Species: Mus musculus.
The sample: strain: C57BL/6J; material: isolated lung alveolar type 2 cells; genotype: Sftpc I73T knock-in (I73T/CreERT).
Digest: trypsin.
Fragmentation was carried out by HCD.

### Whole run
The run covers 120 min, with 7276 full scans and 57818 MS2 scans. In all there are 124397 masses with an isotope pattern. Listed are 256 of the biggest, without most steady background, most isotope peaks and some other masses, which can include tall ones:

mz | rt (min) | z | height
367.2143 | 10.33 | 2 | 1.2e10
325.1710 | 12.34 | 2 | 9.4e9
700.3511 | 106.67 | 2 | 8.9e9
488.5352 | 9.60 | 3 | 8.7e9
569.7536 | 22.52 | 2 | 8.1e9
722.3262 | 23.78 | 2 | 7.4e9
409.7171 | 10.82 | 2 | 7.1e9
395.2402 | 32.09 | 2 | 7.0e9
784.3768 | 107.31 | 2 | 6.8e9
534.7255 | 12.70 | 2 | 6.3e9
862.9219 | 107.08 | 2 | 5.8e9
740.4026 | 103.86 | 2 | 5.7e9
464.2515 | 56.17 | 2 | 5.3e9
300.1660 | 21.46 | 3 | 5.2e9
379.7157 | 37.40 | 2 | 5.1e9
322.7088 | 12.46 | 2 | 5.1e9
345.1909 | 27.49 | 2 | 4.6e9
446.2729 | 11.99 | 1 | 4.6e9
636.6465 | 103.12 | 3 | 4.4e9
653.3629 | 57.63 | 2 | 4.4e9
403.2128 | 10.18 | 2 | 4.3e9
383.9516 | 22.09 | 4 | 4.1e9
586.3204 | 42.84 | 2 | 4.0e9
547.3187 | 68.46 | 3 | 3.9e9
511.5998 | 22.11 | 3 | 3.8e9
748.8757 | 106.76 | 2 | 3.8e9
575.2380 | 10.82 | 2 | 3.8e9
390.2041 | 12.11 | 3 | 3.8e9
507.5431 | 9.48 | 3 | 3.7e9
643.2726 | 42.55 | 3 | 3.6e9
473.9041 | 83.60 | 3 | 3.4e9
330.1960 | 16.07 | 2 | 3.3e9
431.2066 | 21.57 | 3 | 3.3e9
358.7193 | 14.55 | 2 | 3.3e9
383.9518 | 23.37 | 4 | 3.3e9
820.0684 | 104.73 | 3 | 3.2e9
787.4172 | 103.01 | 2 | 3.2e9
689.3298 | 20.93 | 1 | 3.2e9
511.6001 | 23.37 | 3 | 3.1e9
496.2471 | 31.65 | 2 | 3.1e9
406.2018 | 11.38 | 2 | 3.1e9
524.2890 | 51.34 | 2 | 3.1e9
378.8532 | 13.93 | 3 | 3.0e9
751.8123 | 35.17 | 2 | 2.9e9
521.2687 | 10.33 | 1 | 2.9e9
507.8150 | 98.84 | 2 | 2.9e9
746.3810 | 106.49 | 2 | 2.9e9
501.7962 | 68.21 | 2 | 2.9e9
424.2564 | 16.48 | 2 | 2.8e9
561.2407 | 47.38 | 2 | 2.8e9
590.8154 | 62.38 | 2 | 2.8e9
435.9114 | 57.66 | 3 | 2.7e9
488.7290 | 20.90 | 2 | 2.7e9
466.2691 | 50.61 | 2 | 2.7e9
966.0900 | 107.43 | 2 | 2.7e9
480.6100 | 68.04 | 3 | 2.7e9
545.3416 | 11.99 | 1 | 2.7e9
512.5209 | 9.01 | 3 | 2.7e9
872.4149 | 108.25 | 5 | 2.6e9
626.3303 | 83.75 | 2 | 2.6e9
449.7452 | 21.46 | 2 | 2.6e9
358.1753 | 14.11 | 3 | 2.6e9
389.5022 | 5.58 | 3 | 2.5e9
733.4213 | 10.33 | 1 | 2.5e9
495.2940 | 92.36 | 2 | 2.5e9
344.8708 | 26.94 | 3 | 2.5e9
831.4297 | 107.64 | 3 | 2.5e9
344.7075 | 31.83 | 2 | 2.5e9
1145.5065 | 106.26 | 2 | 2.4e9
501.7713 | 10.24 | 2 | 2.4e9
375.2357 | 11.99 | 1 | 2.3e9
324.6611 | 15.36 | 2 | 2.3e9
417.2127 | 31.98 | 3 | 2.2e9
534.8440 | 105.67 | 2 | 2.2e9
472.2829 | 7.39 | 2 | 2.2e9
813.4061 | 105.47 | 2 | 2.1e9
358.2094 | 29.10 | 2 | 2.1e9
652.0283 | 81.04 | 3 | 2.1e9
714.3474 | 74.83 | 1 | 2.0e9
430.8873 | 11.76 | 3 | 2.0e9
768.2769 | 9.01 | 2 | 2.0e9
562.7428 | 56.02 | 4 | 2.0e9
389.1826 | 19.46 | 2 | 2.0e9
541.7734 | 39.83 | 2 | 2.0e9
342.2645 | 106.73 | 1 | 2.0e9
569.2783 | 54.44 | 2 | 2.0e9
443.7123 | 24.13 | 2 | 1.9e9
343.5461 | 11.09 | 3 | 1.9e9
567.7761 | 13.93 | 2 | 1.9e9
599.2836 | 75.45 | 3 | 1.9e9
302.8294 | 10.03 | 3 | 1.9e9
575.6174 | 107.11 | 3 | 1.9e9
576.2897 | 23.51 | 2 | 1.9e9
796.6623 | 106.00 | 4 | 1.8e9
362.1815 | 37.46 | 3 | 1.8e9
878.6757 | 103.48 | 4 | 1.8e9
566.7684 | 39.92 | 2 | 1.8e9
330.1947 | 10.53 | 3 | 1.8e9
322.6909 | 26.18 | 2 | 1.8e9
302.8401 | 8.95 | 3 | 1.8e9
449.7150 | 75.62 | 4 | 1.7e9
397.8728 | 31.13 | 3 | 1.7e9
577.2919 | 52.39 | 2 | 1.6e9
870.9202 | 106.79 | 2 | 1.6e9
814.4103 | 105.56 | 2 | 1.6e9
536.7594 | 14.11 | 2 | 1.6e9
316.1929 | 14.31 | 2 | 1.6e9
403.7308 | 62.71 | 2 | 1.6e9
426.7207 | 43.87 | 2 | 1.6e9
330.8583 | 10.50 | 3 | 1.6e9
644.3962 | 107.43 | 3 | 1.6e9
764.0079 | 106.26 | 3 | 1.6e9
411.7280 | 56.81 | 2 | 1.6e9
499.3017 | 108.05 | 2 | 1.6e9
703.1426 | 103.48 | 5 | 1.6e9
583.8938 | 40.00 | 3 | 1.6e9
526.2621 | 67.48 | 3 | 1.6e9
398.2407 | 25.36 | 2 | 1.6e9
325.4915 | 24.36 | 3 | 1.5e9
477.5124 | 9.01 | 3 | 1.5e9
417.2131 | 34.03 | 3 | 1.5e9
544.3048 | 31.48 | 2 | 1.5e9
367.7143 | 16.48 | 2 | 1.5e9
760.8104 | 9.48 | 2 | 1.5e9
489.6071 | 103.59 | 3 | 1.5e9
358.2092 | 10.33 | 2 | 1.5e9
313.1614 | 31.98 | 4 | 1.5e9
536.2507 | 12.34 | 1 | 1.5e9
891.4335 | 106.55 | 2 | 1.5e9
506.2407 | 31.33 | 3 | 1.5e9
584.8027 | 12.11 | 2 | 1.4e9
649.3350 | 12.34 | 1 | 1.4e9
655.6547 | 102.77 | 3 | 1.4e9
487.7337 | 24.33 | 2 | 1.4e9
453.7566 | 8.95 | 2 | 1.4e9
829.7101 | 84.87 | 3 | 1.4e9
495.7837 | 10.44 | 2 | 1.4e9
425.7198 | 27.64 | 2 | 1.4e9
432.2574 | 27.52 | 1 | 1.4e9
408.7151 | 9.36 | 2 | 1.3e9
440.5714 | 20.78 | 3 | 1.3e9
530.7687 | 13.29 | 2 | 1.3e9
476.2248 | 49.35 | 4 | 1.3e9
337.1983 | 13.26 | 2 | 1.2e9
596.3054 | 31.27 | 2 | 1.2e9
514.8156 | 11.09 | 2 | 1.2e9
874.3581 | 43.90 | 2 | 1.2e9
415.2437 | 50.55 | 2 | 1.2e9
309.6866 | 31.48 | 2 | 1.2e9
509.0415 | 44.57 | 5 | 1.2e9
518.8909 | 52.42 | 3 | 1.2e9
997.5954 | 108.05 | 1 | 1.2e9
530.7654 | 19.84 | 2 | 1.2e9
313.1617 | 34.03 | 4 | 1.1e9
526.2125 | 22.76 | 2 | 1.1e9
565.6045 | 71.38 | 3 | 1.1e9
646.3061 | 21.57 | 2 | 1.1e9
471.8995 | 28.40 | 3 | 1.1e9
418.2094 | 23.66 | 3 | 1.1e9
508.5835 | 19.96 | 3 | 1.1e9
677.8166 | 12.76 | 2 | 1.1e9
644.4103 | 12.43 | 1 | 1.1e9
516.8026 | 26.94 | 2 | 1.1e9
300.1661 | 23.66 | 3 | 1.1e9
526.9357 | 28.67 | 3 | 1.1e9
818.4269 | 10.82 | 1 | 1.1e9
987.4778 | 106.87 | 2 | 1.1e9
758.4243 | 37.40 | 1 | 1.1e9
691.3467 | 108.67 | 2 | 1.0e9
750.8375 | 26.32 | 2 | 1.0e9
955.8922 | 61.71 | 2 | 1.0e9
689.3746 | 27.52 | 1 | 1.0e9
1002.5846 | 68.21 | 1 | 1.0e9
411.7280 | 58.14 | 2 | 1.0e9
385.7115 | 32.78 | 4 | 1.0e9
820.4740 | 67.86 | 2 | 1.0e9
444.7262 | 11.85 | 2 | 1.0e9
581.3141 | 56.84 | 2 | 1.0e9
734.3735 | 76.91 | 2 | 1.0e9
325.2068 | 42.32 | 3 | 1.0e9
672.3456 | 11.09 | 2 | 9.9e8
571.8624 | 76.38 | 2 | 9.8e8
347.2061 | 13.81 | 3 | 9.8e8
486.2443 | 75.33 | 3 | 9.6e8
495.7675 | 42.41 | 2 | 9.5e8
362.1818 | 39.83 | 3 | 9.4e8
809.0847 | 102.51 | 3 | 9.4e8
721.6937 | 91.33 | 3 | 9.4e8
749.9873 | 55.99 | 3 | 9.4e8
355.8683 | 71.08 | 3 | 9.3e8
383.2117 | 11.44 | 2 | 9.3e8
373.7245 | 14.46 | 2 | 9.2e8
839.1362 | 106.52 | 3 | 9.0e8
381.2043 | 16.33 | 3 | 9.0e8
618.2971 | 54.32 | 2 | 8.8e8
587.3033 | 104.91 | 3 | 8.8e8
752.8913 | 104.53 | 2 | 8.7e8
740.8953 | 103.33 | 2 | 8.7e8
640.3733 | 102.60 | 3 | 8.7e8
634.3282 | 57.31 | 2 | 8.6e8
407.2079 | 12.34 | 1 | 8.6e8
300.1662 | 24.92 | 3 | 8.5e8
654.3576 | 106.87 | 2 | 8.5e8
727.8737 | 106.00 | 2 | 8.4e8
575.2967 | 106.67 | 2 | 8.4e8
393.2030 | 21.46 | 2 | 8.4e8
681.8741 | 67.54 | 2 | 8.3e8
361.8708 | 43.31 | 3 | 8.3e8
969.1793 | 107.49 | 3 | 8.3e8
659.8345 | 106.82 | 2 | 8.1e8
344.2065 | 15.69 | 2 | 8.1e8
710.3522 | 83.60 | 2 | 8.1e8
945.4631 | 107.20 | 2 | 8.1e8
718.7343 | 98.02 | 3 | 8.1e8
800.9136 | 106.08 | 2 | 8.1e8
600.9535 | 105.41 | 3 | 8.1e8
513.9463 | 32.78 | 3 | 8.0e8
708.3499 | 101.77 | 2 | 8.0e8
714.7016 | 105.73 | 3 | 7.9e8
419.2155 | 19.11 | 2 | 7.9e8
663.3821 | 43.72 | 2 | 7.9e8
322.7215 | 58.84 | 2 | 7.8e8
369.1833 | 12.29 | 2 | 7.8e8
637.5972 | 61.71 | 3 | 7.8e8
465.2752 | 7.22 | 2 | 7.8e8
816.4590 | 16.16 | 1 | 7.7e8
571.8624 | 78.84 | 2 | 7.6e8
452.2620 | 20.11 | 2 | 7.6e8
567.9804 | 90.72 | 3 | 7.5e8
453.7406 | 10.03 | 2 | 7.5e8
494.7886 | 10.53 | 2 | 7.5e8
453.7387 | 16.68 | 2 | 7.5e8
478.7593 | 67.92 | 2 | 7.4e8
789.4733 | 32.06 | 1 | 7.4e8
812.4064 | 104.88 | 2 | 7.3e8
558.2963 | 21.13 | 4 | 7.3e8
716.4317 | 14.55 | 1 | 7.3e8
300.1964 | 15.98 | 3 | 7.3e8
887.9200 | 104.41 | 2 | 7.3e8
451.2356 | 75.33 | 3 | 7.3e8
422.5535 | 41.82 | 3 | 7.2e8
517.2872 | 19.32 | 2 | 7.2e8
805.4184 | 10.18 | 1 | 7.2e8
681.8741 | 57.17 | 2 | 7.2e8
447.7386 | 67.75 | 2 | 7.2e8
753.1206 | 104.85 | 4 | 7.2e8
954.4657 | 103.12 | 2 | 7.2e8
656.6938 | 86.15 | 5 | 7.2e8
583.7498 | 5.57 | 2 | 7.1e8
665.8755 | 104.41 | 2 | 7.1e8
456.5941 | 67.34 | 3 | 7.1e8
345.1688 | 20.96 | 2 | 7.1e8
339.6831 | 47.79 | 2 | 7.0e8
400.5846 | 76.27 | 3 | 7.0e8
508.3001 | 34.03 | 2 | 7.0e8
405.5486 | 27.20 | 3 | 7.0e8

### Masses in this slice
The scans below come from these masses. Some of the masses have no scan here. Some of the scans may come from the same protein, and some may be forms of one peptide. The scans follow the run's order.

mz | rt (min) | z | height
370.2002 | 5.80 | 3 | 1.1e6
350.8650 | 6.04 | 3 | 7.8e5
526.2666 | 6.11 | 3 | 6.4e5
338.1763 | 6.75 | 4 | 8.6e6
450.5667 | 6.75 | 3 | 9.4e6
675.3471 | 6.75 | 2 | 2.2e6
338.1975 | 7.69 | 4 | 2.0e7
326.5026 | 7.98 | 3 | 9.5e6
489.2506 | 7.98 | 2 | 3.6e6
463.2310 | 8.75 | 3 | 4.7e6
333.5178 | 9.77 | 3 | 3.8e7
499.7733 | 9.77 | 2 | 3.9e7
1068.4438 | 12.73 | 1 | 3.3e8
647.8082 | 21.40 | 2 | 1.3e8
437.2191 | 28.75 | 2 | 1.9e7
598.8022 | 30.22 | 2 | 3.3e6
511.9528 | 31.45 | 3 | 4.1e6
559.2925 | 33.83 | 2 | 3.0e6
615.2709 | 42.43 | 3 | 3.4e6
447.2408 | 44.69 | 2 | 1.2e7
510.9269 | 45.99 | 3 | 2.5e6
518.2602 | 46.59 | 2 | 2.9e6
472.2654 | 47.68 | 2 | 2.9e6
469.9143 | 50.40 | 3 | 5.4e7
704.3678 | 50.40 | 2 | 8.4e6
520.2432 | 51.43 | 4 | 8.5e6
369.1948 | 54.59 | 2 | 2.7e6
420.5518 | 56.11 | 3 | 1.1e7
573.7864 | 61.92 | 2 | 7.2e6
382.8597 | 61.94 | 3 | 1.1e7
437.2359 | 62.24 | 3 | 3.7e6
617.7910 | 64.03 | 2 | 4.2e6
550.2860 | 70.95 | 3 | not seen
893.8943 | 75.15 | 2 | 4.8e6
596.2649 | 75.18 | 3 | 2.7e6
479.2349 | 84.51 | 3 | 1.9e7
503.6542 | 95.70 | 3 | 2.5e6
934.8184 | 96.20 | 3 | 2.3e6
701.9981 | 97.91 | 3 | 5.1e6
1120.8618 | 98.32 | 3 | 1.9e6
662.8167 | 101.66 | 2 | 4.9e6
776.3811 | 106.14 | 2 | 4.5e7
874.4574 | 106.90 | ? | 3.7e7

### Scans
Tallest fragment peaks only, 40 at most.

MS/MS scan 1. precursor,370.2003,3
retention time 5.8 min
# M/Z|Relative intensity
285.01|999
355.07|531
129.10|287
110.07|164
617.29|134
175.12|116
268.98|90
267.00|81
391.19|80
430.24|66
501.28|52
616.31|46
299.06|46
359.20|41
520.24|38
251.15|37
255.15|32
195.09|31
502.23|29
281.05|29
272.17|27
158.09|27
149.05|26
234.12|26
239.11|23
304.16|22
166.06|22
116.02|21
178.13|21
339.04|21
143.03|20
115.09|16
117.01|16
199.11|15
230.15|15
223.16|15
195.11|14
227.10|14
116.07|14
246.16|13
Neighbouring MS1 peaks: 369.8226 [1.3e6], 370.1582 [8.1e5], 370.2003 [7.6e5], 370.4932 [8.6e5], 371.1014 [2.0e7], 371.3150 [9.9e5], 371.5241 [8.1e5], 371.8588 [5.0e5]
Peak assignments: y1 +R at 175.12, y2 +P at 272.17, y3 +S at 359.20, y4 +A at 430.24, y5 +A at 501.28, y6 +D at 616.31, b2 +LH at 251.15, y1-NH3 at 158.09, y2-NH3 at 255.15, a2 at 223.16, imm H at 110.07
Likeliest peptide: LHGGKDAASPR
Probability: 0.99
From: DNA topoisomerase 2-beta (Top2b, Q64511)

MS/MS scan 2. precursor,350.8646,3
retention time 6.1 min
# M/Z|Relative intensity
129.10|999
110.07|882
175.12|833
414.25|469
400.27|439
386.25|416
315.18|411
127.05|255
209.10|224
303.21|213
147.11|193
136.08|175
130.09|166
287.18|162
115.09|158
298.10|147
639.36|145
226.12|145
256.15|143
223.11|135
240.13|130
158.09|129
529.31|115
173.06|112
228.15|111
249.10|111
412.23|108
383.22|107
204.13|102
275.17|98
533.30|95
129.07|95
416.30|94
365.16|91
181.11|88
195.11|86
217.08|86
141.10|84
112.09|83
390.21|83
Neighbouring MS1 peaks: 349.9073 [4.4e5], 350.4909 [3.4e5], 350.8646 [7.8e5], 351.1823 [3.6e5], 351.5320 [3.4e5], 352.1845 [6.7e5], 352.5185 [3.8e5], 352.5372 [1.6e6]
Peak assignments: y1 +K at 147.11, y2 +G at 204.13, y3 +A at 275.17, y4 +H at 412.23, b2 +RA at 228.15, b3 +S at 315.18, b3++ at 158.09, b4 +V at 414.25, b5++ +P at 256.15, b6 +Q at 639.36, y1-H2O at 129.10, y1-NH3 at 130.09, a3 at 287.18, a4 at 386.25, imm H at 110.07, imm R-NH3 at 112.09
Likeliest peptide: RASVPQHAGK
Probability: 0.99
From: Nucleolar and coiled-body phosphoprotein 1 (Nolc1, E9Q5C9)

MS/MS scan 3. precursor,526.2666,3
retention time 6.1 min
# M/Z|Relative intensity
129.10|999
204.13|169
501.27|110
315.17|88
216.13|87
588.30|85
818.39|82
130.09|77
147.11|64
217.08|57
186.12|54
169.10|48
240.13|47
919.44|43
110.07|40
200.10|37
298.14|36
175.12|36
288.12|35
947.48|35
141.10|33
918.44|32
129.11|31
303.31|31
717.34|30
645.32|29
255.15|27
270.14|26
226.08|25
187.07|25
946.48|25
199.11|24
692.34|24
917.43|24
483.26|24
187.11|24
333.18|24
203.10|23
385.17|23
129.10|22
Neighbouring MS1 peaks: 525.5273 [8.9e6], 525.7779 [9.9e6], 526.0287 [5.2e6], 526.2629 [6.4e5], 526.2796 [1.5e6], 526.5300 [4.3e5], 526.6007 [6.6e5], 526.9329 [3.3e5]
Peak assignments: y1 +K at 147.11, y2 +G at 204.13, y3 +E at 333.18, y5 +PA at 501.27, y6 +S at 588.30, y7 +E at 717.34, y8 +T at 818.39, y9 +K at 946.48, b2 +SK at 216.13, y1-H2O at 129.10, y1-NH3 at 130.09, y2-H2O at 186.12, y2-NH3 at 187.11, y3-H2O at 315.17, y5-H2O at 483.26, b2-NH3 at 199.11, int(TDA) at 288.12, int(PAE) at 298.14, int(ESPA) at 385.17
Likeliest peptide: SKTDAQKTESPAEGK
Probability: 0.99
From: Matrin-3 (Matr3, Q8K310)

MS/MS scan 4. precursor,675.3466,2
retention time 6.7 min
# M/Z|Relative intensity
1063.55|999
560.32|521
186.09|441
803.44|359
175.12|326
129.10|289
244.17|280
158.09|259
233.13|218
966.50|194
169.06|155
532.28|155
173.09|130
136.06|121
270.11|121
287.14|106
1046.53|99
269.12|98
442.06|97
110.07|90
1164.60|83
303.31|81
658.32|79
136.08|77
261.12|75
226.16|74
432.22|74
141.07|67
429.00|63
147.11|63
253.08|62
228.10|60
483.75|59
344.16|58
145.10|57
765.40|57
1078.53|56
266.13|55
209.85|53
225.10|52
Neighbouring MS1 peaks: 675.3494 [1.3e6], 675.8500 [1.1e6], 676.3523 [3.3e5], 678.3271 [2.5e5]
Peak assignments: y1 +R at 175.12, y3 +QE at 432.22, y4 +K at 560.32, y6 +KD at 803.44, y7 +Y at 966.50, y7++ at 483.75, y8 +P at 1063.55, y8++ at 532.28, y9 +T at 1164.60, b2 +NA at 186.09, b3 +T at 287.14, b9 at 1046.53, b2-NH3 at 169.06, b3-H2O at 269.12, b3-NH3 at 270.11, b6-NH3 at 658.32, a2 at 158.09, int(AT-CO) at 145.10, int(AT) at 173.09, int(PY-CO) at 233.13, int(PY) at 261.12, imm Y at 136.08
Likeliest peptide: NATPYKDKQER
Probability: 0.99
From: Delta(14)-sterol reductase LBR (Lbr, Q3U9G9)

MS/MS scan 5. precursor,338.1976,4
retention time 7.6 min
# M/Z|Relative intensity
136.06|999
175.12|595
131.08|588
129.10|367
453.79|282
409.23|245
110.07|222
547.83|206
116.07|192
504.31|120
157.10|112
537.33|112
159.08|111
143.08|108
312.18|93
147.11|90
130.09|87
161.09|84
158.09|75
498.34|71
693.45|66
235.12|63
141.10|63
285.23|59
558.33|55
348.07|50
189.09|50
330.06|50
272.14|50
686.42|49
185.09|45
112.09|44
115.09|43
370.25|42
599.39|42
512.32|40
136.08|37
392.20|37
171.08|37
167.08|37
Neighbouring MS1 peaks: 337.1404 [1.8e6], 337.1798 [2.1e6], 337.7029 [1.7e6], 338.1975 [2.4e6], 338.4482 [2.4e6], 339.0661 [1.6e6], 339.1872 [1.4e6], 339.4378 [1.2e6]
Peak assignments: y1 +R at 175.12, y1-NH3 at 158.09, imm R-NH3 at 112.09
Likeliest peptide: KPGVVPQTRDPR
Probability: 0.25
Competing matches: LLSERDVPKHR, 0.20
From: MKIAA1690 protein (Tmem108, Q571C0), if the peptide is right

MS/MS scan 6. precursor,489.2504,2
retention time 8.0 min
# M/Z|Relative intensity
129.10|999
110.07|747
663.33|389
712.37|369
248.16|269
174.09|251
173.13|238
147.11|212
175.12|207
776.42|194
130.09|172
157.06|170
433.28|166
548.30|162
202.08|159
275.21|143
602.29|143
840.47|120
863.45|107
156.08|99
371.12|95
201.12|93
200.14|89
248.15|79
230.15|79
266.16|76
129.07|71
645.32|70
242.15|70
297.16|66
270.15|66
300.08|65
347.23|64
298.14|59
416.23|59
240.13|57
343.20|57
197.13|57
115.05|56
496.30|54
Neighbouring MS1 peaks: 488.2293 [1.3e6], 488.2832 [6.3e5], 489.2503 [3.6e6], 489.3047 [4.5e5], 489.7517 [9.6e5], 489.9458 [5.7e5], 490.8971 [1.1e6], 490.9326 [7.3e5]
Peak assignments: y1 +K at 147.11, y2 +K at 275.21, y4 +SA at 433.28, y5 +D at 548.30, y6 +D at 663.33, y7 +L at 776.42, y8 +S at 863.45, b2 +NS at 202.08, y1-H2O at 129.10, y1-NH3 at 130.09, y6-H2O at 645.32, b3-H2O at 297.16, b3-NH3 at 298.14, a2 at 174.09
Likeliest peptide: NSLDDSAKK
Probability: 0.99
From: Signal peptidase complex subunit 2 (Spcs2, Q9CYN2)

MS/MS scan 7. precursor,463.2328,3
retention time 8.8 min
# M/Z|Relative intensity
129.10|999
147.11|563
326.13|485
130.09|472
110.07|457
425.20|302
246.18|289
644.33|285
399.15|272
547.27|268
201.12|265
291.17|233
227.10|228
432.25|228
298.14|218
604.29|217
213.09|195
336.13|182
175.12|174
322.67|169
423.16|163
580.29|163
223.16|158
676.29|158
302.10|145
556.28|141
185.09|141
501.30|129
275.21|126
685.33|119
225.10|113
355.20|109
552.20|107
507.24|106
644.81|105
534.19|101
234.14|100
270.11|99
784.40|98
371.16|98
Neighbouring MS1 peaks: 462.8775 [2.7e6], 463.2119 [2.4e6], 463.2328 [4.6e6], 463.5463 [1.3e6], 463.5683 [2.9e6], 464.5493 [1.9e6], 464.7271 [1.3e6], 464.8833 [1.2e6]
Peak assignments: y1 +K at 147.11, y2 +S at 234.14, y3 +G at 291.17, y5 +SE at 507.24, y6 +P at 604.29, y11++ at 580.29, y12++ +E at 644.81, b7 at 784.40, y1-H2O at 129.10, y1-NH3 at 130.09, b3-H2O at 298.14, a2 at 201.12, int(PSEG) at 371.16
Likeliest peptide: VESRPTNPSEGSK
Probability: 0.99
From: Trafficking protein particle complex subunit 9 (Trappc9, Q3U0M1)

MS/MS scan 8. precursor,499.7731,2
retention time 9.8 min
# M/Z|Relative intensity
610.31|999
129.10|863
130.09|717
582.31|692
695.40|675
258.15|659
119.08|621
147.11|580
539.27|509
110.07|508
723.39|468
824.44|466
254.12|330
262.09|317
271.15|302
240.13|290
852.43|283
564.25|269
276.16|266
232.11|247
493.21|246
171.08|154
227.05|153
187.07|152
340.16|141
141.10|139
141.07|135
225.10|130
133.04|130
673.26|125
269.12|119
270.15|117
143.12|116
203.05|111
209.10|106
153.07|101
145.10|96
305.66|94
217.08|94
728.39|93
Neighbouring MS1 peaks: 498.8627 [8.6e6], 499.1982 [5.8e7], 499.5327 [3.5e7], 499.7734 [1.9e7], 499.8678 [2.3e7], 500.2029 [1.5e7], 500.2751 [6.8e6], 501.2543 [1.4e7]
Peak assignments: y1 +K at 147.11, y2 +E at 276.16, y7 at 728.39, b2 +NR at 271.15, b5 +PGN at 539.27, b6 +A at 610.31, b6++ at 305.66, b7 +L at 723.39, b8 +E at 852.43, y1-H2O at 129.10, y1-NH3 at 130.09, y2-H2O at 258.15, b2-NH3 at 254.12, a6 at 582.31, a7 at 695.40, a8 at 824.44, int(PGN) at 269.12, int(PGNA) at 340.16
Likeliest peptide: NRPGNALEK
Probability: 0.99
From: Cytochrome b-c1 complex subunit 1, mitochondrial (Uqcrc1, Q9CZ13)

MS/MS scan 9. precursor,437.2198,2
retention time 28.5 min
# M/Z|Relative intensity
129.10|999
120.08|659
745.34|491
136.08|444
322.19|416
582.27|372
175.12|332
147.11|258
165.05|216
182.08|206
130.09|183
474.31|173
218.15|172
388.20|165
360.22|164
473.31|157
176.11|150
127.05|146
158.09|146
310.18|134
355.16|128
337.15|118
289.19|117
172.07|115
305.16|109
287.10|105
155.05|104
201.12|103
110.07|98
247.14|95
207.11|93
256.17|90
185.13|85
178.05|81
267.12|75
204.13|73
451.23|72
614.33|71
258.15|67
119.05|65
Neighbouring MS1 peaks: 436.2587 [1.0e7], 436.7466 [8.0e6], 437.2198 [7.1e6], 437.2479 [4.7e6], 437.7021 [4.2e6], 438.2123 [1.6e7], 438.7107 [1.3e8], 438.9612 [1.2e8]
Peak assignments: y1 +K at 147.11, y2 +Y at 310.18, y1-H2O at 129.10, y1-NH3 at 130.09, imm F at 120.08, imm Y at 136.08
Likeliest peptide: FTDTVYK
Probability: 0.85
From: Centrosomal protein of 44 kDa (Cep44, Q5HZK1)

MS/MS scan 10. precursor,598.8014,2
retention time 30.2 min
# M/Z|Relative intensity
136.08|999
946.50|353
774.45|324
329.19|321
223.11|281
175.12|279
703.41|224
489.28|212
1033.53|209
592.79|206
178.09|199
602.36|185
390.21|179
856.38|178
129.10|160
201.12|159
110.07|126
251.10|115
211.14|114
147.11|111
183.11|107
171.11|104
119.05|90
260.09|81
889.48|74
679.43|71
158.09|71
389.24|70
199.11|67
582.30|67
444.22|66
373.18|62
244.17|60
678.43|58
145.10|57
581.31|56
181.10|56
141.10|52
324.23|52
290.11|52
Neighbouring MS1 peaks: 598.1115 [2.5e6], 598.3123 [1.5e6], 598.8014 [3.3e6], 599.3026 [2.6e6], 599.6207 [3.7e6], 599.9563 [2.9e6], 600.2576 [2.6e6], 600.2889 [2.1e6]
Peak assignments: y1 +R at 175.12, y3 +SQ at 390.21, y4 +V at 489.28, y5 +L at 602.36, y6 +T at 703.41, y7 +A at 774.45, y8 +D at 889.48, y9 +G at 946.50, y10 +S at 1033.53, b2 +YS at 251.10, y1-NH3 at 158.09, y3-NH3 at 373.18, b3-H2O at 290.11, a2 at 223.11, int(SGD) at 260.09, imm Y at 136.08
Likeliest peptide: YSGDATLVSQR
Probability: 0.99
From: Outer dynein arm-docking complex subunit 3 (ODAD3, Q8BSN3)

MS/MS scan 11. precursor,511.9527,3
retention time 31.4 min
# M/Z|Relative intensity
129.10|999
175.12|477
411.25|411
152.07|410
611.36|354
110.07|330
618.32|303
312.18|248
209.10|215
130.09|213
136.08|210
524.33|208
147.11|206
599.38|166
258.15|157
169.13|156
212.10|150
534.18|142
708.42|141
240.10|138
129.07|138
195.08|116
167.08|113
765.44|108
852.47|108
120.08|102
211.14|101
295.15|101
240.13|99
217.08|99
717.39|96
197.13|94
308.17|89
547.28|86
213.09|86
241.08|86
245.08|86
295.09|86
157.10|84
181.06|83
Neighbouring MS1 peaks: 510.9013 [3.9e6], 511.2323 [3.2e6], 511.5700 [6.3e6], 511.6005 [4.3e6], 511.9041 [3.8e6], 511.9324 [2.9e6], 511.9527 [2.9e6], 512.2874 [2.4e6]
Peak assignments: y1 +K at 147.11, y5 at 547.28, y6 +A at 618.32, y7 +V at 717.39, y1-H2O at 129.10, y1-NH3 at 130.09, a3 at 308.17, imm H at 110.07
Likeliest peptide: TPHAVLTPVANSQAK
Probability: 0.90
From: Nuclear pore complex protein Nup214 (Nup214, Q80U93)

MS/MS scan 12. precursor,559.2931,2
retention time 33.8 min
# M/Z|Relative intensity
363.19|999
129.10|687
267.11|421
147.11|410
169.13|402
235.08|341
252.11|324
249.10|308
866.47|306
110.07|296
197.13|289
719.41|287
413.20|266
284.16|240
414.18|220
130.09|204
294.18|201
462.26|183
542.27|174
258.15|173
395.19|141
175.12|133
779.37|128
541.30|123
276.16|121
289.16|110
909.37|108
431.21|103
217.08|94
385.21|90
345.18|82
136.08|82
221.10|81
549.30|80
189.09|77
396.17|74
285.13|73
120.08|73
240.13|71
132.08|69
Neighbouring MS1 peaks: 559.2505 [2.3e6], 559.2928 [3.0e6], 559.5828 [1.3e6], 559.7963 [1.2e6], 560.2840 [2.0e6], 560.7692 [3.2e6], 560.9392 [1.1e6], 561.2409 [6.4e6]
Peak assignments: y1 +R at 175.12, y5 at 549.30, y7 +GI at 719.41, y8 +F at 866.47, b2 +NH at 252.11, b2-NH3 at 235.08, int(GIS-H2O) at 240.13, int(GIS) at 258.15, imm H at 110.07, imm F at 120.08
Likeliest peptide: NHFGISTVSR
Probability: 0.90
From: Mitochondria-eating protein (Spata18, Q0P557)

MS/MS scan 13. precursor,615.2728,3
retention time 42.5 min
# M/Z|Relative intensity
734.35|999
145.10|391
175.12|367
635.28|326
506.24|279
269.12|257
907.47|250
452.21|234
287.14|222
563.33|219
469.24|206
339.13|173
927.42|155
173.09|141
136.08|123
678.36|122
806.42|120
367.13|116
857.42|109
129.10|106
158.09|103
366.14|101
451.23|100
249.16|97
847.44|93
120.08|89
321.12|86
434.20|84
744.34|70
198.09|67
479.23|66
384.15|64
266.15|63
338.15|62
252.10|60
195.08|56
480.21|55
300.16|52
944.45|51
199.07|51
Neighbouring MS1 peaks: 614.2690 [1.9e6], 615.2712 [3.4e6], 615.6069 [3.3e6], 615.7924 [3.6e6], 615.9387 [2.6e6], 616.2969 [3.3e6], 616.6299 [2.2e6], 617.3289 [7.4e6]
Peak assignments: y1 +R at 175.12, y4 +FQL at 563.33, y5 +D at 678.36, y6 +Q at 806.42, y7 +T at 907.47, b2 +TA at 173.09, y1-NH3 at 158.09, a2 at 145.10, imm F at 120.08
Likeliest peptide: TAESE[+57.0215]MC[+57.0215]ATQDFQLR
Probability: 0.15
Competing matches: TAE[+57.0215]SEMC[+57.0215]ATQDFQLR, 0.15; TAESEM[+57.0215]C[+57.0215]ATQDFQLR, 0.05
From: Mitochondria-eating protein (Spata18, Q0P557), if the peptide is right

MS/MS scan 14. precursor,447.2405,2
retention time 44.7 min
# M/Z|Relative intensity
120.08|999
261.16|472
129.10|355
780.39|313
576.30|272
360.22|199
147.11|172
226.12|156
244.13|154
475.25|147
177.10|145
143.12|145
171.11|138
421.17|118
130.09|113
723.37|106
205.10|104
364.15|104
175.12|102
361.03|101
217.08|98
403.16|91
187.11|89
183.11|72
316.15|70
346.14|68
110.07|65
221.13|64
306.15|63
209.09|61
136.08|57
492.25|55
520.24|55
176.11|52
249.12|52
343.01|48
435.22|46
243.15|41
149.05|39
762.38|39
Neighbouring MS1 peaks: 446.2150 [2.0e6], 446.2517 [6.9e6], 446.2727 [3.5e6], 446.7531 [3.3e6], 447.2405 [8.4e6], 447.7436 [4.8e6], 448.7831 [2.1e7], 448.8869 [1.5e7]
Peak assignments: y1 +K at 147.11, y2 +N at 261.16, y3 +V at 360.22, y4 +D at 475.25, y5 +T at 576.30, y6 +F at 723.37, y7 +G at 780.39, b2 +LG at 171.11, y1-H2O at 129.10, y1-NH3 at 130.09, y2-H2O at 243.15, y2-NH3 at 244.13, y7-H2O at 762.38, a2 at 143.12, int(GF-CO) at 177.10, int(GF) at 205.10, int(TD) at 217.08, int(FT-CO) at 221.13, int(FT) at 249.12, int(GFT) at 306.15, int(TDV) at 316.15, int(FTD-H2O) at 346.14, int(FTD) at 364.15, int(GFTD) at 421.17, imm F at 120.08
Likeliest peptide: LGFTDVNK
Probability: 0.99
From: Transmembrane 9 superfamily member 4 (Tm9sf4, Q8BH24)

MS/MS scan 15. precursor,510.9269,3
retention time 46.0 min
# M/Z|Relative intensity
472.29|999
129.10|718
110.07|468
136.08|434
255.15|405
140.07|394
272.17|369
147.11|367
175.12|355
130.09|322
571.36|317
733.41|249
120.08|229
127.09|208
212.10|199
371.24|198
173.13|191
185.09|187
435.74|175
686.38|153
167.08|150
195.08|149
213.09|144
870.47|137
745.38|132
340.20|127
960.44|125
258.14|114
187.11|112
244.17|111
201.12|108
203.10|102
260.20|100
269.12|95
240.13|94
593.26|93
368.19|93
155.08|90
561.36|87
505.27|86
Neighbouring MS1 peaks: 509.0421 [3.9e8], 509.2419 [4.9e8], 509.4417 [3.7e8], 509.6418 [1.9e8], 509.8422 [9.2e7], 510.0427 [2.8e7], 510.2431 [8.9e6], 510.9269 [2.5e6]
Peak assignments: y1 +K at 147.11, y2 +L at 260.20, y5 +IST at 561.36, y7 +GD at 733.41, y8 +H at 870.47, y8++ at 435.74, y1-H2O at 129.10, y1-NH3 at 130.09, b2-H2O at 213.09, a2 at 203.10, imm H at 110.07
Likeliest peptide: ETTESLHGDISTLK
Probability: 0.90
From: Nuclear pore complex protein Nup214 (Nup214, Q80U93)
Probable second peptide in the scan: GPNVKGEYDVTVPR [z=3] - b2 at 155.08, y1 at 175.12, b3 at 269.12, y2 at 272.17, b4 at 368.19, y3 at 371.24, y4 at 472.29, y5 at 571.36, y6 at 686.38, b9 at 960.44

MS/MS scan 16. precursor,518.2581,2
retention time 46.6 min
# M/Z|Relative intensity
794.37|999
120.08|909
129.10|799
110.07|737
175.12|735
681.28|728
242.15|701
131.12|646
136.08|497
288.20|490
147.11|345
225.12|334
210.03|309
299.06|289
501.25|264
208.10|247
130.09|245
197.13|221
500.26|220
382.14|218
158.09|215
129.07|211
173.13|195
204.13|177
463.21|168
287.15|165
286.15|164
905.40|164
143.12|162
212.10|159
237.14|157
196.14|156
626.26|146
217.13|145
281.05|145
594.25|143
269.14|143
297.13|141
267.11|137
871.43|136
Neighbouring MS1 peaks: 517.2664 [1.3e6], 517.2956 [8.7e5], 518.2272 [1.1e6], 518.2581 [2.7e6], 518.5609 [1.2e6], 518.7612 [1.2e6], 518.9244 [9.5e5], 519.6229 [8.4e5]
Peak assignments: y1 +R at 175.12, y3 +C[+57.0215]Q at 463.21, y4 +M at 594.25, y5 +S at 681.28, y6 +I at 794.37, b2 +LQ at 242.15, y1-NH3 at 158.09, y2-NH3 at 286.15, y7-NH3 at 905.40, b2-NH3 at 225.12
Likeliest peptide: LQISMC[+57.0215]QR
Probability: 0.99
From: Peptidyl-prolyl cis-trans isomerase FKBP5 (Fkbp5, Q64378)

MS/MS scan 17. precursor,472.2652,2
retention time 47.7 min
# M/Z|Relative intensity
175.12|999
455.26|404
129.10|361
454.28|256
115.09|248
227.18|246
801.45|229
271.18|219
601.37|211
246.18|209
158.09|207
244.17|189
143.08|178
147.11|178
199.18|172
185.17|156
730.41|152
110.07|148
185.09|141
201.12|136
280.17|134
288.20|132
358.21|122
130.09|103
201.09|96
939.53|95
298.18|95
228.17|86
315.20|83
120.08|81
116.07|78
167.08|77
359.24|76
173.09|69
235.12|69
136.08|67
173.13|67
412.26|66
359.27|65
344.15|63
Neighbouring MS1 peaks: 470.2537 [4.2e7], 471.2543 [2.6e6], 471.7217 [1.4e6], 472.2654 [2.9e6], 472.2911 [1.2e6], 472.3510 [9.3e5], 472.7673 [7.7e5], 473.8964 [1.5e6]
Peak assignments: y1 +R at 175.12, y3 +LA at 359.24, y5 +EL at 601.37, y6 +E at 730.41, y7 +A at 801.45, b2 +AA at 143.08, y1-NH3 at 158.09, a2 at 115.09
Likeliest peptide: AAAEELLAR
Probability: 0.98
From: Phosphatidylinositol 3,4,5-trisphosphate 5-phosphatase 2 (Inppl1, Q6P549)

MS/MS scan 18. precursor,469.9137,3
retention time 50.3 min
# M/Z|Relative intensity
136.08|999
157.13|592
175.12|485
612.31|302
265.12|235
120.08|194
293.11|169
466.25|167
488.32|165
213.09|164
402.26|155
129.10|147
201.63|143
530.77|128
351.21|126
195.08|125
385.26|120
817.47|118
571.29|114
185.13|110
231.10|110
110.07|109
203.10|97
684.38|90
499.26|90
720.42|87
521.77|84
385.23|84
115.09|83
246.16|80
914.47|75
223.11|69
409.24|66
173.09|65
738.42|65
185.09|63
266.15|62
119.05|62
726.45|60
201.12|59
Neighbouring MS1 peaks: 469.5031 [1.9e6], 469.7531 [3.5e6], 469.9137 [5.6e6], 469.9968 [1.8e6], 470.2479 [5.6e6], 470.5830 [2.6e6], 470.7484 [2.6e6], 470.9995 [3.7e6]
Peak assignments: y1 +R at 175.12, y3 +AR at 402.26, y3++ at 201.63, y6++ +LAD at 351.21, y8++ +TE at 466.25, y9++ +E at 530.77, y10++ +Y at 612.31, b2 +AL at 185.13, y3-NH3 at 385.23, y5-NH3 at 571.29, y6-NH3 at 684.38, y8-NH3 at 914.47, y9-H2O++ at 521.77, a2 at 157.13, int(ET-CO) at 203.10, int(ET-H2O) at 213.09, int(ET) at 231.10, int(YE-CO) at 265.12, int(YE) at 293.11, imm Y at 136.08
Likeliest peptide: ALYETELADARR
Probability: 0.99
From: Lamin-B1 (Lmnb1, P14733)

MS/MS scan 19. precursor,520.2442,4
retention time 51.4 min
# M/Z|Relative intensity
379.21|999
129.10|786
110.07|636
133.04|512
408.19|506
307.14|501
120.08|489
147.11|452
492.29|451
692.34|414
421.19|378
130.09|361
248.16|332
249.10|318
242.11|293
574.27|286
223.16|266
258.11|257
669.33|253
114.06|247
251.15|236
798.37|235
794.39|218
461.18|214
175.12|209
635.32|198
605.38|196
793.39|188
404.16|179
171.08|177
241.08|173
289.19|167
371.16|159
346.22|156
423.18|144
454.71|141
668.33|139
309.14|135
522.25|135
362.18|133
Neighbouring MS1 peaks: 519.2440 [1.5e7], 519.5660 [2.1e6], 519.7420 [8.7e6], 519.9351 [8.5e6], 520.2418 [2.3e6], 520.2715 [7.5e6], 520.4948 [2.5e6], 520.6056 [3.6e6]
Peak assignments: y1 +K at 147.11, y2 +T at 248.16, b4 at 461.18, b5 +L at 574.27, y1-H2O at 129.10, y1-NH3 at 130.09, b6-H2O at 669.33, imm H at 110.07, imm F at 120.08, imm C(cam) at 133.04
Likeliest peptide: KGC[+57.0215]DLISTPDQDHTDFTK
Probability: 0.60
From: Thiamine pyrophosphokinase 1 (Tpk1, Q9R0M5), if the peptide is right

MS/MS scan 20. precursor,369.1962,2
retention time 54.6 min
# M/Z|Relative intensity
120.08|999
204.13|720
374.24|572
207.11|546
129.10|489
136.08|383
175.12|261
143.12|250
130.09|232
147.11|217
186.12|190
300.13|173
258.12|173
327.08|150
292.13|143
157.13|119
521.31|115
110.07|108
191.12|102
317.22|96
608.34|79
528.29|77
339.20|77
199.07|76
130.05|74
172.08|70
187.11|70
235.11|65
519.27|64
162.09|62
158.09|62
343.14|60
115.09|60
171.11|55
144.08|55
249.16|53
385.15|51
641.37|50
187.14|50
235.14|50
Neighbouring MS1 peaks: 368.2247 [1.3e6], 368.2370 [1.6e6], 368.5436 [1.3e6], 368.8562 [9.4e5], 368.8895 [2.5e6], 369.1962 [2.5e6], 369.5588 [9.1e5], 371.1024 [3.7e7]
Peak assignments: y1 +K at 147.11, y2 +G at 204.13, y3 +I at 317.22, y4 +G at 374.24, y5 +F at 521.31, y6 +S at 608.34, b1 +[+42.0106]-S at 130.05, y1-H2O at 129.10, y1-NH3 at 130.09, y2-H2O at 186.12, y2-NH3 at 187.11, b2-H2O at 199.07, int(GI-CO) at 143.12, int(GI) at 171.11, int(SF-CO) at 207.11, int(SF) at 235.11, int(SFG) at 292.13, imm F at 120.08
Likeliest peptide: [+42.0106]-SSFGIGK
Probability: 0.99
From: Echinoderm microtubule-associated protein-like 2 (Eml2, Q7TNG5)

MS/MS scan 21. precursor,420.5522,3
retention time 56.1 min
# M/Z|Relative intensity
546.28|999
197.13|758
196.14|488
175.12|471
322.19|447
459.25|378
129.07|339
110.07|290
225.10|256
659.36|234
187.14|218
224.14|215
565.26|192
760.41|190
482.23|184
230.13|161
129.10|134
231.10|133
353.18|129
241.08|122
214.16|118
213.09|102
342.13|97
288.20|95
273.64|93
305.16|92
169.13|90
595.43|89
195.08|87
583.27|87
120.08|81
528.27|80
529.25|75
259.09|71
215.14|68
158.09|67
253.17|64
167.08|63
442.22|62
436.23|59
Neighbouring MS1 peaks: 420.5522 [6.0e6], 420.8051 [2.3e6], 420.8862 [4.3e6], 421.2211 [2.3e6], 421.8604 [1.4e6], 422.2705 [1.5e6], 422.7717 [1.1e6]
Peak assignments: y1 +R at 175.12, y2 +F at 322.19, y3 +H at 459.25, y3++ at 230.13, y4 +S at 546.28, y4++ at 273.64, y5 +L at 659.36, y6 +T at 760.41, y1-NH3 at 158.09, y2-NH3 at 305.16, y3-NH3 at 442.22, y4-H2O at 528.27, y4-NH3 at 529.25, y7-H2O++ at 436.23, b2-H2O at 224.14, b3-H2O at 353.18, b4-H2O at 482.23, b5-H2O at 583.27, a2 at 214.16, int(TL-CO) at 187.14, int(TL-H2O) at 197.13, int(ET-H2O) at 213.09, int(TL) at 215.14, int(SH) at 225.10, int(ET) at 231.10, int(EE-H2O) at 241.08, int(EE) at 259.09, imm H at 110.07, imm F at 120.08
Likeliest peptide: QIEETLSHFR
Probability: 0.99
From: Hexokinase-1 (Hk1, P17710)

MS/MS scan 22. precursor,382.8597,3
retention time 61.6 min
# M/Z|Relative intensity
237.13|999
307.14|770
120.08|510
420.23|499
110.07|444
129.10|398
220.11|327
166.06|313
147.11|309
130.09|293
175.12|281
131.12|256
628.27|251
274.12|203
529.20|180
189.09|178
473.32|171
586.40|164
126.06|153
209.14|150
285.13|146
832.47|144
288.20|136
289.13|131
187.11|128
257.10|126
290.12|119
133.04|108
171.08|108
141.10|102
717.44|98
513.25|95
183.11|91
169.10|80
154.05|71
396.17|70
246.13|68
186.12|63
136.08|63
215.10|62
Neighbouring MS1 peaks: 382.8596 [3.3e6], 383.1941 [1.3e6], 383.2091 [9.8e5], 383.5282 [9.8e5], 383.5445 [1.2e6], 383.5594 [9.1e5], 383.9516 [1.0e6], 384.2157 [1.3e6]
Peak assignments: y1 +K at 147.11, y2 +C[+57.0215] at 307.14, y3 +L at 420.23, b2 +VH at 237.13, b4 +FE at 513.25, b5 +D at 628.27, y1-H2O at 129.10, y1-NH3 at 130.09, y2-H2O at 289.13, y2-NH3 at 290.12, a2 at 209.14, int(DV-CO) at 187.11, int(DV) at 215.10, int(LC[+57.0215]-CO) at 246.13, int(LC[+57.0215]) at 274.12, int(HF) at 285.13, int(HFED) at 529.20, imm H at 110.07, imm F at 120.08, imm C(cam) at 133.04
Likeliest peptide: VHFEDVLC[+57.0215]K
Probability: 0.99
From: Protein Niban 2 (Niban2, Q8R1F1)

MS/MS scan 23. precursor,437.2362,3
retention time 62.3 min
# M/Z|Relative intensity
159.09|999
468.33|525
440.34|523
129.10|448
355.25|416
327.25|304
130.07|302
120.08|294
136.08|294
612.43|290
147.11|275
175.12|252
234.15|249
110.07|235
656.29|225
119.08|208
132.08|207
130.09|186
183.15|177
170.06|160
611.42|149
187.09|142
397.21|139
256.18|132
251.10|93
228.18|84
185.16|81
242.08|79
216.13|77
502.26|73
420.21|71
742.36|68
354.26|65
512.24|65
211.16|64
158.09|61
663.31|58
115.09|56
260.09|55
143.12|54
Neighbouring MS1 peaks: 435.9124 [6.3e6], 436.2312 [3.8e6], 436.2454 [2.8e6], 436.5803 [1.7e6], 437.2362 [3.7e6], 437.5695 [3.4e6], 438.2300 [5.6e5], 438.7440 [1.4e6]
Peak assignments: y1 +K at 147.11, y2 +S at 234.15, y3 +Y at 397.21, y4 +D at 512.24, y6 +GS at 656.29, b2 +RV at 256.18, b3 +V at 355.25, b4 +L at 468.33, y1-H2O at 129.10, y1-NH3 at 130.09, y2-H2O at 216.13, b2-NH3++ at 120.08, a2 at 228.18, a3 at 327.25, a4 at 440.34, int(GSD-H2O) at 242.08, int(YS) at 251.10, int(GSD) at 260.09, imm Y at 136.08, imm W at 159.09
Likeliest peptide: RVVLWGSDYSK
Probability: 0.99
From: Echinoderm microtubule-associated protein-like 2 (Eml2, Q7TNG5)

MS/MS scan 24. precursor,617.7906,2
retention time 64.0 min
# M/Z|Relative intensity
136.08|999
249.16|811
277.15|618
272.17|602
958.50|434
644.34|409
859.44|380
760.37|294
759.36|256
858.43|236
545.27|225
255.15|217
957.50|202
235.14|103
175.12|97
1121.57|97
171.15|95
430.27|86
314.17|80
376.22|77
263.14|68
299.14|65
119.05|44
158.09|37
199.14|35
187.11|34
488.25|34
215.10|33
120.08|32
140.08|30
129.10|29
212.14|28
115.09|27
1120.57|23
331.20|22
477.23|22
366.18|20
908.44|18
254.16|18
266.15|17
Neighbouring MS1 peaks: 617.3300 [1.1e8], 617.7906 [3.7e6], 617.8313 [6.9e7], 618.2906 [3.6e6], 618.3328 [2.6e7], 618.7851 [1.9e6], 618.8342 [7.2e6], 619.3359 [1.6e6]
Peak assignments: y4 at 430.27, y8 at 908.44, y1-H2O at 129.10, a2 at 299.14, imm F at 120.08, imm Y at 136.08
Likeliest peptide: YYDDTFPSVK
Probability: 0.60
Competing matches: REMSQGDASPR selected as M+1, 0.10
From: Coatomer subunit zeta-2 (Copz2, Q9JHH9), if the peptide is right
Probable second peptide in the scan: IYVVDVGSEPR [z=2] - y1 at 175.12, y2 at 272.17, b2 at 277.15, b3 at 376.22, y4 at 488.25, y5 at 545.27, y6 at 644.34, y7 at 759.36, y8 at 858.43, y9 at 957.50, y10 at 1120.57

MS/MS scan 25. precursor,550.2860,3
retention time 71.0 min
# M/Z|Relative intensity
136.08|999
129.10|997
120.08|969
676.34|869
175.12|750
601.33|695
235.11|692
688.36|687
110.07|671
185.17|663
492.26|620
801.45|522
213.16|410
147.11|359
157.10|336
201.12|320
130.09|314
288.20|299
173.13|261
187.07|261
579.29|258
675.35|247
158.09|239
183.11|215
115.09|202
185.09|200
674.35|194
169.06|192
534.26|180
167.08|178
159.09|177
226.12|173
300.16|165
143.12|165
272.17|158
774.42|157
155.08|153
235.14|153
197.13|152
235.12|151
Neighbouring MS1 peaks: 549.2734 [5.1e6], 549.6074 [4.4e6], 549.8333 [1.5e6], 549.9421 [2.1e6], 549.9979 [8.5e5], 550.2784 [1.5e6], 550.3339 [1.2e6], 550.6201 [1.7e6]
Peak assignments: y1 +R at 175.12, y4 +PYG at 492.26, y5 +S at 579.29, y6 +P at 676.34, y1-NH3 at 158.09, imm Y at 136.08
Likeliest peptide: KLQLEETMPSPYGR
Probability: 0.90
From: DNA topoisomerase 2-beta (Top2b, Q64511)

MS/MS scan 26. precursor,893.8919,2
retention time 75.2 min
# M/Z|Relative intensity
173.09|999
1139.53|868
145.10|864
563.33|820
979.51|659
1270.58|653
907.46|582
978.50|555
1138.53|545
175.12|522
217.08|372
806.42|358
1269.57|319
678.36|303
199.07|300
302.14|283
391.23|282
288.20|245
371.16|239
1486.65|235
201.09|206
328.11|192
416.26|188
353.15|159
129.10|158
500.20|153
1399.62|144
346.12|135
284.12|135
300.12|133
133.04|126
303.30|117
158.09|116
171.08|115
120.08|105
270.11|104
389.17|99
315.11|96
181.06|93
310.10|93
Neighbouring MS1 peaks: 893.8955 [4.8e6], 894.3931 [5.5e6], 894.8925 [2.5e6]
Peak assignments: y1 +R at 175.12, y2 +L at 288.20, y3 +Q at 416.26, y4 +F at 563.33, y5 +D at 678.36, y6 +Q at 806.42, y7 +T at 907.46, y8 +A at 978.50, y9 +C[+57.0215] at 1138.53, y10 +M at 1269.57, b2 +TA at 173.09, b3 +E at 302.14, b4 +S at 389.17, y1-NH3 at 158.09, b3-H2O at 284.12, b4-H2O at 371.16, b5-H2O at 500.20, a2 at 145.10, int(ES-H2O) at 199.07, int(AE) at 201.09, int(ES) at 217.08, int(ESE-H2O) at 328.11, int(ESE) at 346.12, imm F at 120.08, imm C(cam) at 133.04, y8 13C at 979.51
Likeliest peptide: TAESEMC[+57.0215]ATQDFQLR
Probability: 0.99
From: Mitochondria-eating protein (Spata18, Q0P557)

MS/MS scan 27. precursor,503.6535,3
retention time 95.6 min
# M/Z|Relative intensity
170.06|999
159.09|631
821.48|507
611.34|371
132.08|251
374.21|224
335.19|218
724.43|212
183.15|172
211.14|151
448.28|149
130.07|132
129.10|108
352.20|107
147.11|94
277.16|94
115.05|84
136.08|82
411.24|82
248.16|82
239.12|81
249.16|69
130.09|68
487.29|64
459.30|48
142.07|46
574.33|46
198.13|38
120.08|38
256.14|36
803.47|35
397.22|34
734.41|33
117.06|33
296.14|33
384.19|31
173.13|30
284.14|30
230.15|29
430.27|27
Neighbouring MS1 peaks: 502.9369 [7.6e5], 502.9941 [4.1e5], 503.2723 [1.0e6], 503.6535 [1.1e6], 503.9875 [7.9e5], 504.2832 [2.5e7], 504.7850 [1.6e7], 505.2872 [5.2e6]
Peak assignments: y1 +K at 147.11, y1-H2O at 129.10, y1-NH3 at 130.09
Likeliest peptide: LQVLTPQKLELVK
Probability: 0.60
From: Centrosomal protein of 83 kDa (Cep83, Q9D5R3), if the peptide is right
Probable second peptide in the scan: WPLYLSTK [z=2] - y2 at 248.16, b2 at 284.14, y3 at 335.19, b3 at 397.22, y4 at 448.28, y5 at 611.34, y6 at 724.43, y7 at 821.48

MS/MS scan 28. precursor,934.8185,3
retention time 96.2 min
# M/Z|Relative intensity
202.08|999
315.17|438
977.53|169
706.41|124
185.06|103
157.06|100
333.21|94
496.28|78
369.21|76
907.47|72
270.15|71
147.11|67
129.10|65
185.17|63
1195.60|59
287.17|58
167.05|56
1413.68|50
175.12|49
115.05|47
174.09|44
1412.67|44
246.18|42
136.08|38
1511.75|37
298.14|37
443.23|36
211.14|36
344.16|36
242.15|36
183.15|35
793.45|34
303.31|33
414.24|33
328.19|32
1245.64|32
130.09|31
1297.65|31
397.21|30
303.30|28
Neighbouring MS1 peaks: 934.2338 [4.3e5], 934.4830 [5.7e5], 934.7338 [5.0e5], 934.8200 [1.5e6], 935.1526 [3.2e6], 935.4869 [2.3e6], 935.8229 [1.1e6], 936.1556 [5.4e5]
Peak assignments: y1 +K at 147.11, y2 +V at 246.18, y3 +S at 333.21, y4 +Y at 496.28, y6 +PL at 706.41, y7 +S at 793.45, y9 +PS at 977.53, b2 +SN at 202.08, b3 +L at 315.17, b4 +V at 414.24, y1-H2O at 129.10, y1-NH3 at 130.09, b2-NH3 at 185.06, b3-NH3 at 298.14, b4-NH3 at 397.21, a2 at 174.09, a3 at 287.17, int(PL-CO) at 183.15, int(PL) at 211.14, int(LQ) at 242.15, int(LVD) at 328.19, int(TNQ) at 344.16, int(TNQV) at 443.23, imm Y at 136.08
Likeliest peptide: SNLVDNTNQVEVLQRDPSSPLYSVK
Probability: 0.90
From: ATP-dependent RNA helicase DDX19A (Ddx19a, Q61655)

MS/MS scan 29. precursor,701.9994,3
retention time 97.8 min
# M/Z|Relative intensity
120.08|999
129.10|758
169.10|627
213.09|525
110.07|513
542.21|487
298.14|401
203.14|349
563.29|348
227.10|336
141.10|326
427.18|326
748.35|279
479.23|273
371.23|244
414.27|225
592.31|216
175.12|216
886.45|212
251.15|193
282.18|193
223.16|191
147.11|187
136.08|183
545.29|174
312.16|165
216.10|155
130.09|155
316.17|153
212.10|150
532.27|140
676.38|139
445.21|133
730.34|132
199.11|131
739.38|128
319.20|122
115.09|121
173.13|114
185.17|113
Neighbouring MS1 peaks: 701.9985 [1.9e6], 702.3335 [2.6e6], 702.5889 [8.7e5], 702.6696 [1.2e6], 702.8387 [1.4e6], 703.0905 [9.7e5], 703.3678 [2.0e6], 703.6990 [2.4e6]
Peak assignments: y2 +LA at 203.14, y4 +PA at 371.23, b8 at 748.35, b8-H2O at 730.34, imm F at 120.08
Likeliest peptide: TDKSSASAPDVDDPEAFPALA
Probability: 0.60
From: SERPINE1 mRNA-binding protein 1 (Serbp1, Q9CY58), if the peptide is right

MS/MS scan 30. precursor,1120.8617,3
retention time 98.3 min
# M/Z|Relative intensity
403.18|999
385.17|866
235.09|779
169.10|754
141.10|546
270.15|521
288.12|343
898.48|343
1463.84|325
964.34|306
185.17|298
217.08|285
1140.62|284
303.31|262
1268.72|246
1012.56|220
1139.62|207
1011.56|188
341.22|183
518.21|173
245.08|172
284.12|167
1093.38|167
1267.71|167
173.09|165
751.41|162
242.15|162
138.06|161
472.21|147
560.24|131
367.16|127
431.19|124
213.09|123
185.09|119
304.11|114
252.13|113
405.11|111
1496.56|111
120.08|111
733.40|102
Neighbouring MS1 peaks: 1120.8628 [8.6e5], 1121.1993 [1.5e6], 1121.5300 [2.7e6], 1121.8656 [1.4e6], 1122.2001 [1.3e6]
Peak assignments: y2 +TD at 235.09, y4 +PA at 403.18, y5 +D at 518.21, b3 +VIQ at 341.22, b7 at 751.41, b8 +F at 898.48, b9 +L at 1011.56, b10 +Q at 1139.62, b11 +K at 1267.71, b13 +PV at 1463.84, y2-H2O at 217.08, y3-H2O at 288.12, y4-H2O at 385.17, b7-H2O at 733.40, a2 at 185.17, int(PA-CO) at 141.10, int(PA) at 169.10, int(AT) at 173.09, int(DP-CO) at 185.09, int(DP) at 213.09, int(IQ) at 242.15, int(ED) at 245.08, int(PAT-H2O) at 252.13, int(PAT) at 270.15, int(DPA) at 284.12, int(TSD) at 304.11, int(C[+57.0215]ED) at 405.11, int(PGFE) at 431.19, int(PGFEE) at 560.24, imm F at 120.08, b9 13C at 1012.56, b10 13C at 1140.62, b11 13C at 1268.72
Likeliest peptide: VIQATTHFLQKPVPGFEEC[+57.0215]EDEVTSDPATD
Probability: 0.90
From: Protein farnesyltransferase subunit beta (Fntb, Q8K2I1)

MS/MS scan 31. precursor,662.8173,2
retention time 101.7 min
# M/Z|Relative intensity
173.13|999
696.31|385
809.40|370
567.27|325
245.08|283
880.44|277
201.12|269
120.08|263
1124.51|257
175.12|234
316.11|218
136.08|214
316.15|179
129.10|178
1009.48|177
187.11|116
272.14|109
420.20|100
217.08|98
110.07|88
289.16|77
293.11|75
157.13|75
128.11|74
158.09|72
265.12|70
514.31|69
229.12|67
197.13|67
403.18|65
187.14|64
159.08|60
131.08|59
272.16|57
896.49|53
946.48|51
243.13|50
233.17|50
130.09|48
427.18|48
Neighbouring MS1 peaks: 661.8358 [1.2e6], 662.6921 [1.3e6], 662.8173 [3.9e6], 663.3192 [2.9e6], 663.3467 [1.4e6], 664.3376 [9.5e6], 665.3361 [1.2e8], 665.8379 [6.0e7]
Peak assignments: y1 +R at 175.12, y2 +N at 289.16, y3 +M at 420.20, y4 +F at 567.27, y5 +E at 696.31, y6 +I at 809.40, y7 +A at 880.44, y8 +E at 1009.48, y9 +D at 1124.51, b2 +SL at 201.12, b3 +D at 316.15, y1-NH3 at 158.09, y2-NH3 at 272.14, y3-NH3 at 403.18, b4-H2O at 427.18, a2 at 173.13, int(DE-CO) at 217.08, int(LD) at 229.12, int(IE) at 243.13, int(DE) at 245.08, int(DEA) at 316.11, imm F at 120.08
Likeliest peptide: SLDEAIEFMNR
Probability: 0.99
From: Aldehyde dehydrogenase family 3 member B1 (Aldh3b1, Q80VQ0)

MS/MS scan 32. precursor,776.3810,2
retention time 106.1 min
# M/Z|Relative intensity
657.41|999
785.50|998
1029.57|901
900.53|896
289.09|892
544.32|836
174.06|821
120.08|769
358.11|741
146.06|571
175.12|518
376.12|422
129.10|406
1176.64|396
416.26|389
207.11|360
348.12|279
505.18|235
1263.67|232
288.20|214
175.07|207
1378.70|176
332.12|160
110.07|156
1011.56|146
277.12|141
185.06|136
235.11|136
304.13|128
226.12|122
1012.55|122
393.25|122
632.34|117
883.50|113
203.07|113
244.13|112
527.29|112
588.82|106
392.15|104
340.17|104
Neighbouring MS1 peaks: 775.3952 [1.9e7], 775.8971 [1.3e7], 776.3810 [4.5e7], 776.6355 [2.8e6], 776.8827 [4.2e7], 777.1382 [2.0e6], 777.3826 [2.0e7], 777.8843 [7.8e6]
Peak assignments: y1 +R at 175.12, y2 +L at 288.20, y3 +Q at 416.26, y4 +Q at 544.32, y5 +L at 657.41, y6 +K at 785.50, y6++ at 393.25, y7 +D at 900.53, y8 +E at 1029.57, y9 +F at 1176.64, y9++ at 588.82, y10 +S at 1263.67, y10++ at 632.34, y11 +D at 1378.70, b1 +[+42.0106]-M at 174.06, b2 +D at 289.09, b3 +S at 376.12, y4-NH3 at 527.29, y7-NH3 at 883.50, y8-H2O at 1011.56, y8-NH3 at 1012.55, b3-H2O at 358.11, b4-H2O at 505.18, a1 at 146.06, a3 at 348.12, int(DS-CO) at 175.07, int(DS-H2O) at 185.06, int(DS) at 203.07, int(SF-CO) at 207.11, int(SF) at 235.11, int(DK) at 244.13, int(FE) at 277.12, int(FED) at 392.15, imm F at 120.08
Likeliest peptide: [+42.0106]-MDSFEDKLQQLR
Probability: 0.99
From: Aldehyde dehydrogenase family 3 member B1 (Aldh3b1, Q80VQ0)

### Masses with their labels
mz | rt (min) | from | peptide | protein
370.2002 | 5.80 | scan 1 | LHGGKDAASPR | Top2b
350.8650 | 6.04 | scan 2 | RASVPQHAGK | Nolc1
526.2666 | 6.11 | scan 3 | SKTDAQKTESPAEGK | Matr3
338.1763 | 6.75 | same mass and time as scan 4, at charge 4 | NATPYKDKQER | Lbr
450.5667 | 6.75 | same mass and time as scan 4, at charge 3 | NATPYKDKQER | Lbr
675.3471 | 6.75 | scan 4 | NATPYKDKQER | Lbr
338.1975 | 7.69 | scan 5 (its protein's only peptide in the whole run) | KPGVVPQTRDPR (only a guess) | Tmem108, if the peptide is right (rests on one peptide)
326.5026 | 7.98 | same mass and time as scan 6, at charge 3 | NSLDDSAKK | Spcs2
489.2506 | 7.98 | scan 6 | NSLDDSAKK | Spcs2
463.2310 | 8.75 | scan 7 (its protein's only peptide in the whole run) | VESRPTNPSEGSK | Trappc9 (rests on one peptide)
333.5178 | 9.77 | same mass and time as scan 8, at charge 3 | NRPGNALEK | Uqcrc1
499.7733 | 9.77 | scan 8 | NRPGNALEK | Uqcrc1
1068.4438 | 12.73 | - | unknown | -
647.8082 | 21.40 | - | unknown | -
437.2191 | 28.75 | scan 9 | FTDTVYK | Cep44
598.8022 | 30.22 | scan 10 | YSGDATLVSQR | ODAD3
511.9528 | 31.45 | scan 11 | TPHAVLTPVANSQAK | Nup214
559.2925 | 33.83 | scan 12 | NHFGISTVSR | Spata18
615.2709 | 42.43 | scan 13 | TAESE[+57.0215]MC[+57.0215]ATQDFQLR (only a guess) | Spata18, if the peptide is right
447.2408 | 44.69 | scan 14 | LGFTDVNK | Tm9sf4
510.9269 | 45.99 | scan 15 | ETTESLHGDISTLK | Nup214
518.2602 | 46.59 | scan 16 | LQISMC[+57.0215]QR | Fkbp5
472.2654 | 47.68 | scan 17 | AAAEELLAR | Inppl1
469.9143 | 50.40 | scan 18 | ALYETELADARR | Lmnb1
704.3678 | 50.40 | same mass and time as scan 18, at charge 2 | ALYETELADARR | Lmnb1
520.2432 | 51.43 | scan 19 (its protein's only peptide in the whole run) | KGC[+57.0215]DLISTPDQDHTDFTK (uncertain) | Tpk1, if the peptide is right (rests on one peptide)
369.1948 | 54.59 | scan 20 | [+42.0106]-SSFGIGK | Eml2
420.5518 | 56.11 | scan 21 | QIEETLSHFR | Hk1
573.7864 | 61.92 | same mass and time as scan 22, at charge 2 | VHFEDVLC[+57.0215]K | Niban2
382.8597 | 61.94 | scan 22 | VHFEDVLC[+57.0215]K | Niban2
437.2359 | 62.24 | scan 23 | RVVLWGSDYSK | Eml2
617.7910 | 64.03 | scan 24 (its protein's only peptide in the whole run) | YYDDTFPSVK (uncertain) | Copz2, if the peptide is right (rests on one peptide)
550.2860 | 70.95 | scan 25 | KLQLEETMPSPYGR | Top2b
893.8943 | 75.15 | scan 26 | TAESEMC[+57.0215]ATQDFQLR | Spata18
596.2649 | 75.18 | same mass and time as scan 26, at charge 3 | TAESEMC[+57.0215]ATQDFQLR | Spata18
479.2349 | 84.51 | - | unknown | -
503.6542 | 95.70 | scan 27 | LQVLTPQKLELVK (uncertain) | Cep83, if the peptide is right
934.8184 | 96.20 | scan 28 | SNLVDNTNQVEVLQRDPSSPLYSVK | Ddx19a
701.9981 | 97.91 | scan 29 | TDKSSASAPDVDDPEAFPALA (uncertain) | Serbp1, if the peptide is right
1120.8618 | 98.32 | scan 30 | VIQATTHFLQKPVPGFEEC[+57.0215]EDEVTSDPATD | Fntb
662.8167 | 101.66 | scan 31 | SLDEAIEFMNR | Aldh3b1
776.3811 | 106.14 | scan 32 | [+42.0106]-MDSFEDKLQQLR | Aldh3b1
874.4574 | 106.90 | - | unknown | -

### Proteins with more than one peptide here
- Scans 1 and 25: 2 peptides of DNA topoisomerase 2-beta (Top2b, Q64511). These scans cover residues 803-813 and 1215-1228 of its 1612 residues.
- Scans 11 and 15: 2 peptides of Nuclear pore complex protein Nup214 (Nup214, Q80U93). These scans cover residues 750-763 and 1156-1170 of its 2085 residues.
- Scans 12 and 26: 2 peptides of Mitochondria-eating protein (Spata18, Q0P557). These scans cover residues 94-108 and 514-523 of its 537 residues. Scan 13 may belong here too.
- Scans 20 and 23: 2 peptides of Echinoderm microtubule-associated protein-like 2 (Eml2, Q7TNG5). These scans cover residues 2-8 and 317-327 of its 649 residues.
- Scans 31 and 32: 2 peptides of Aldehyde dehydrogenase family 3 member B1 (Aldh3b1, Q80VQ0). These scans cover residues 1-12 and 347-357 of its 468 residues.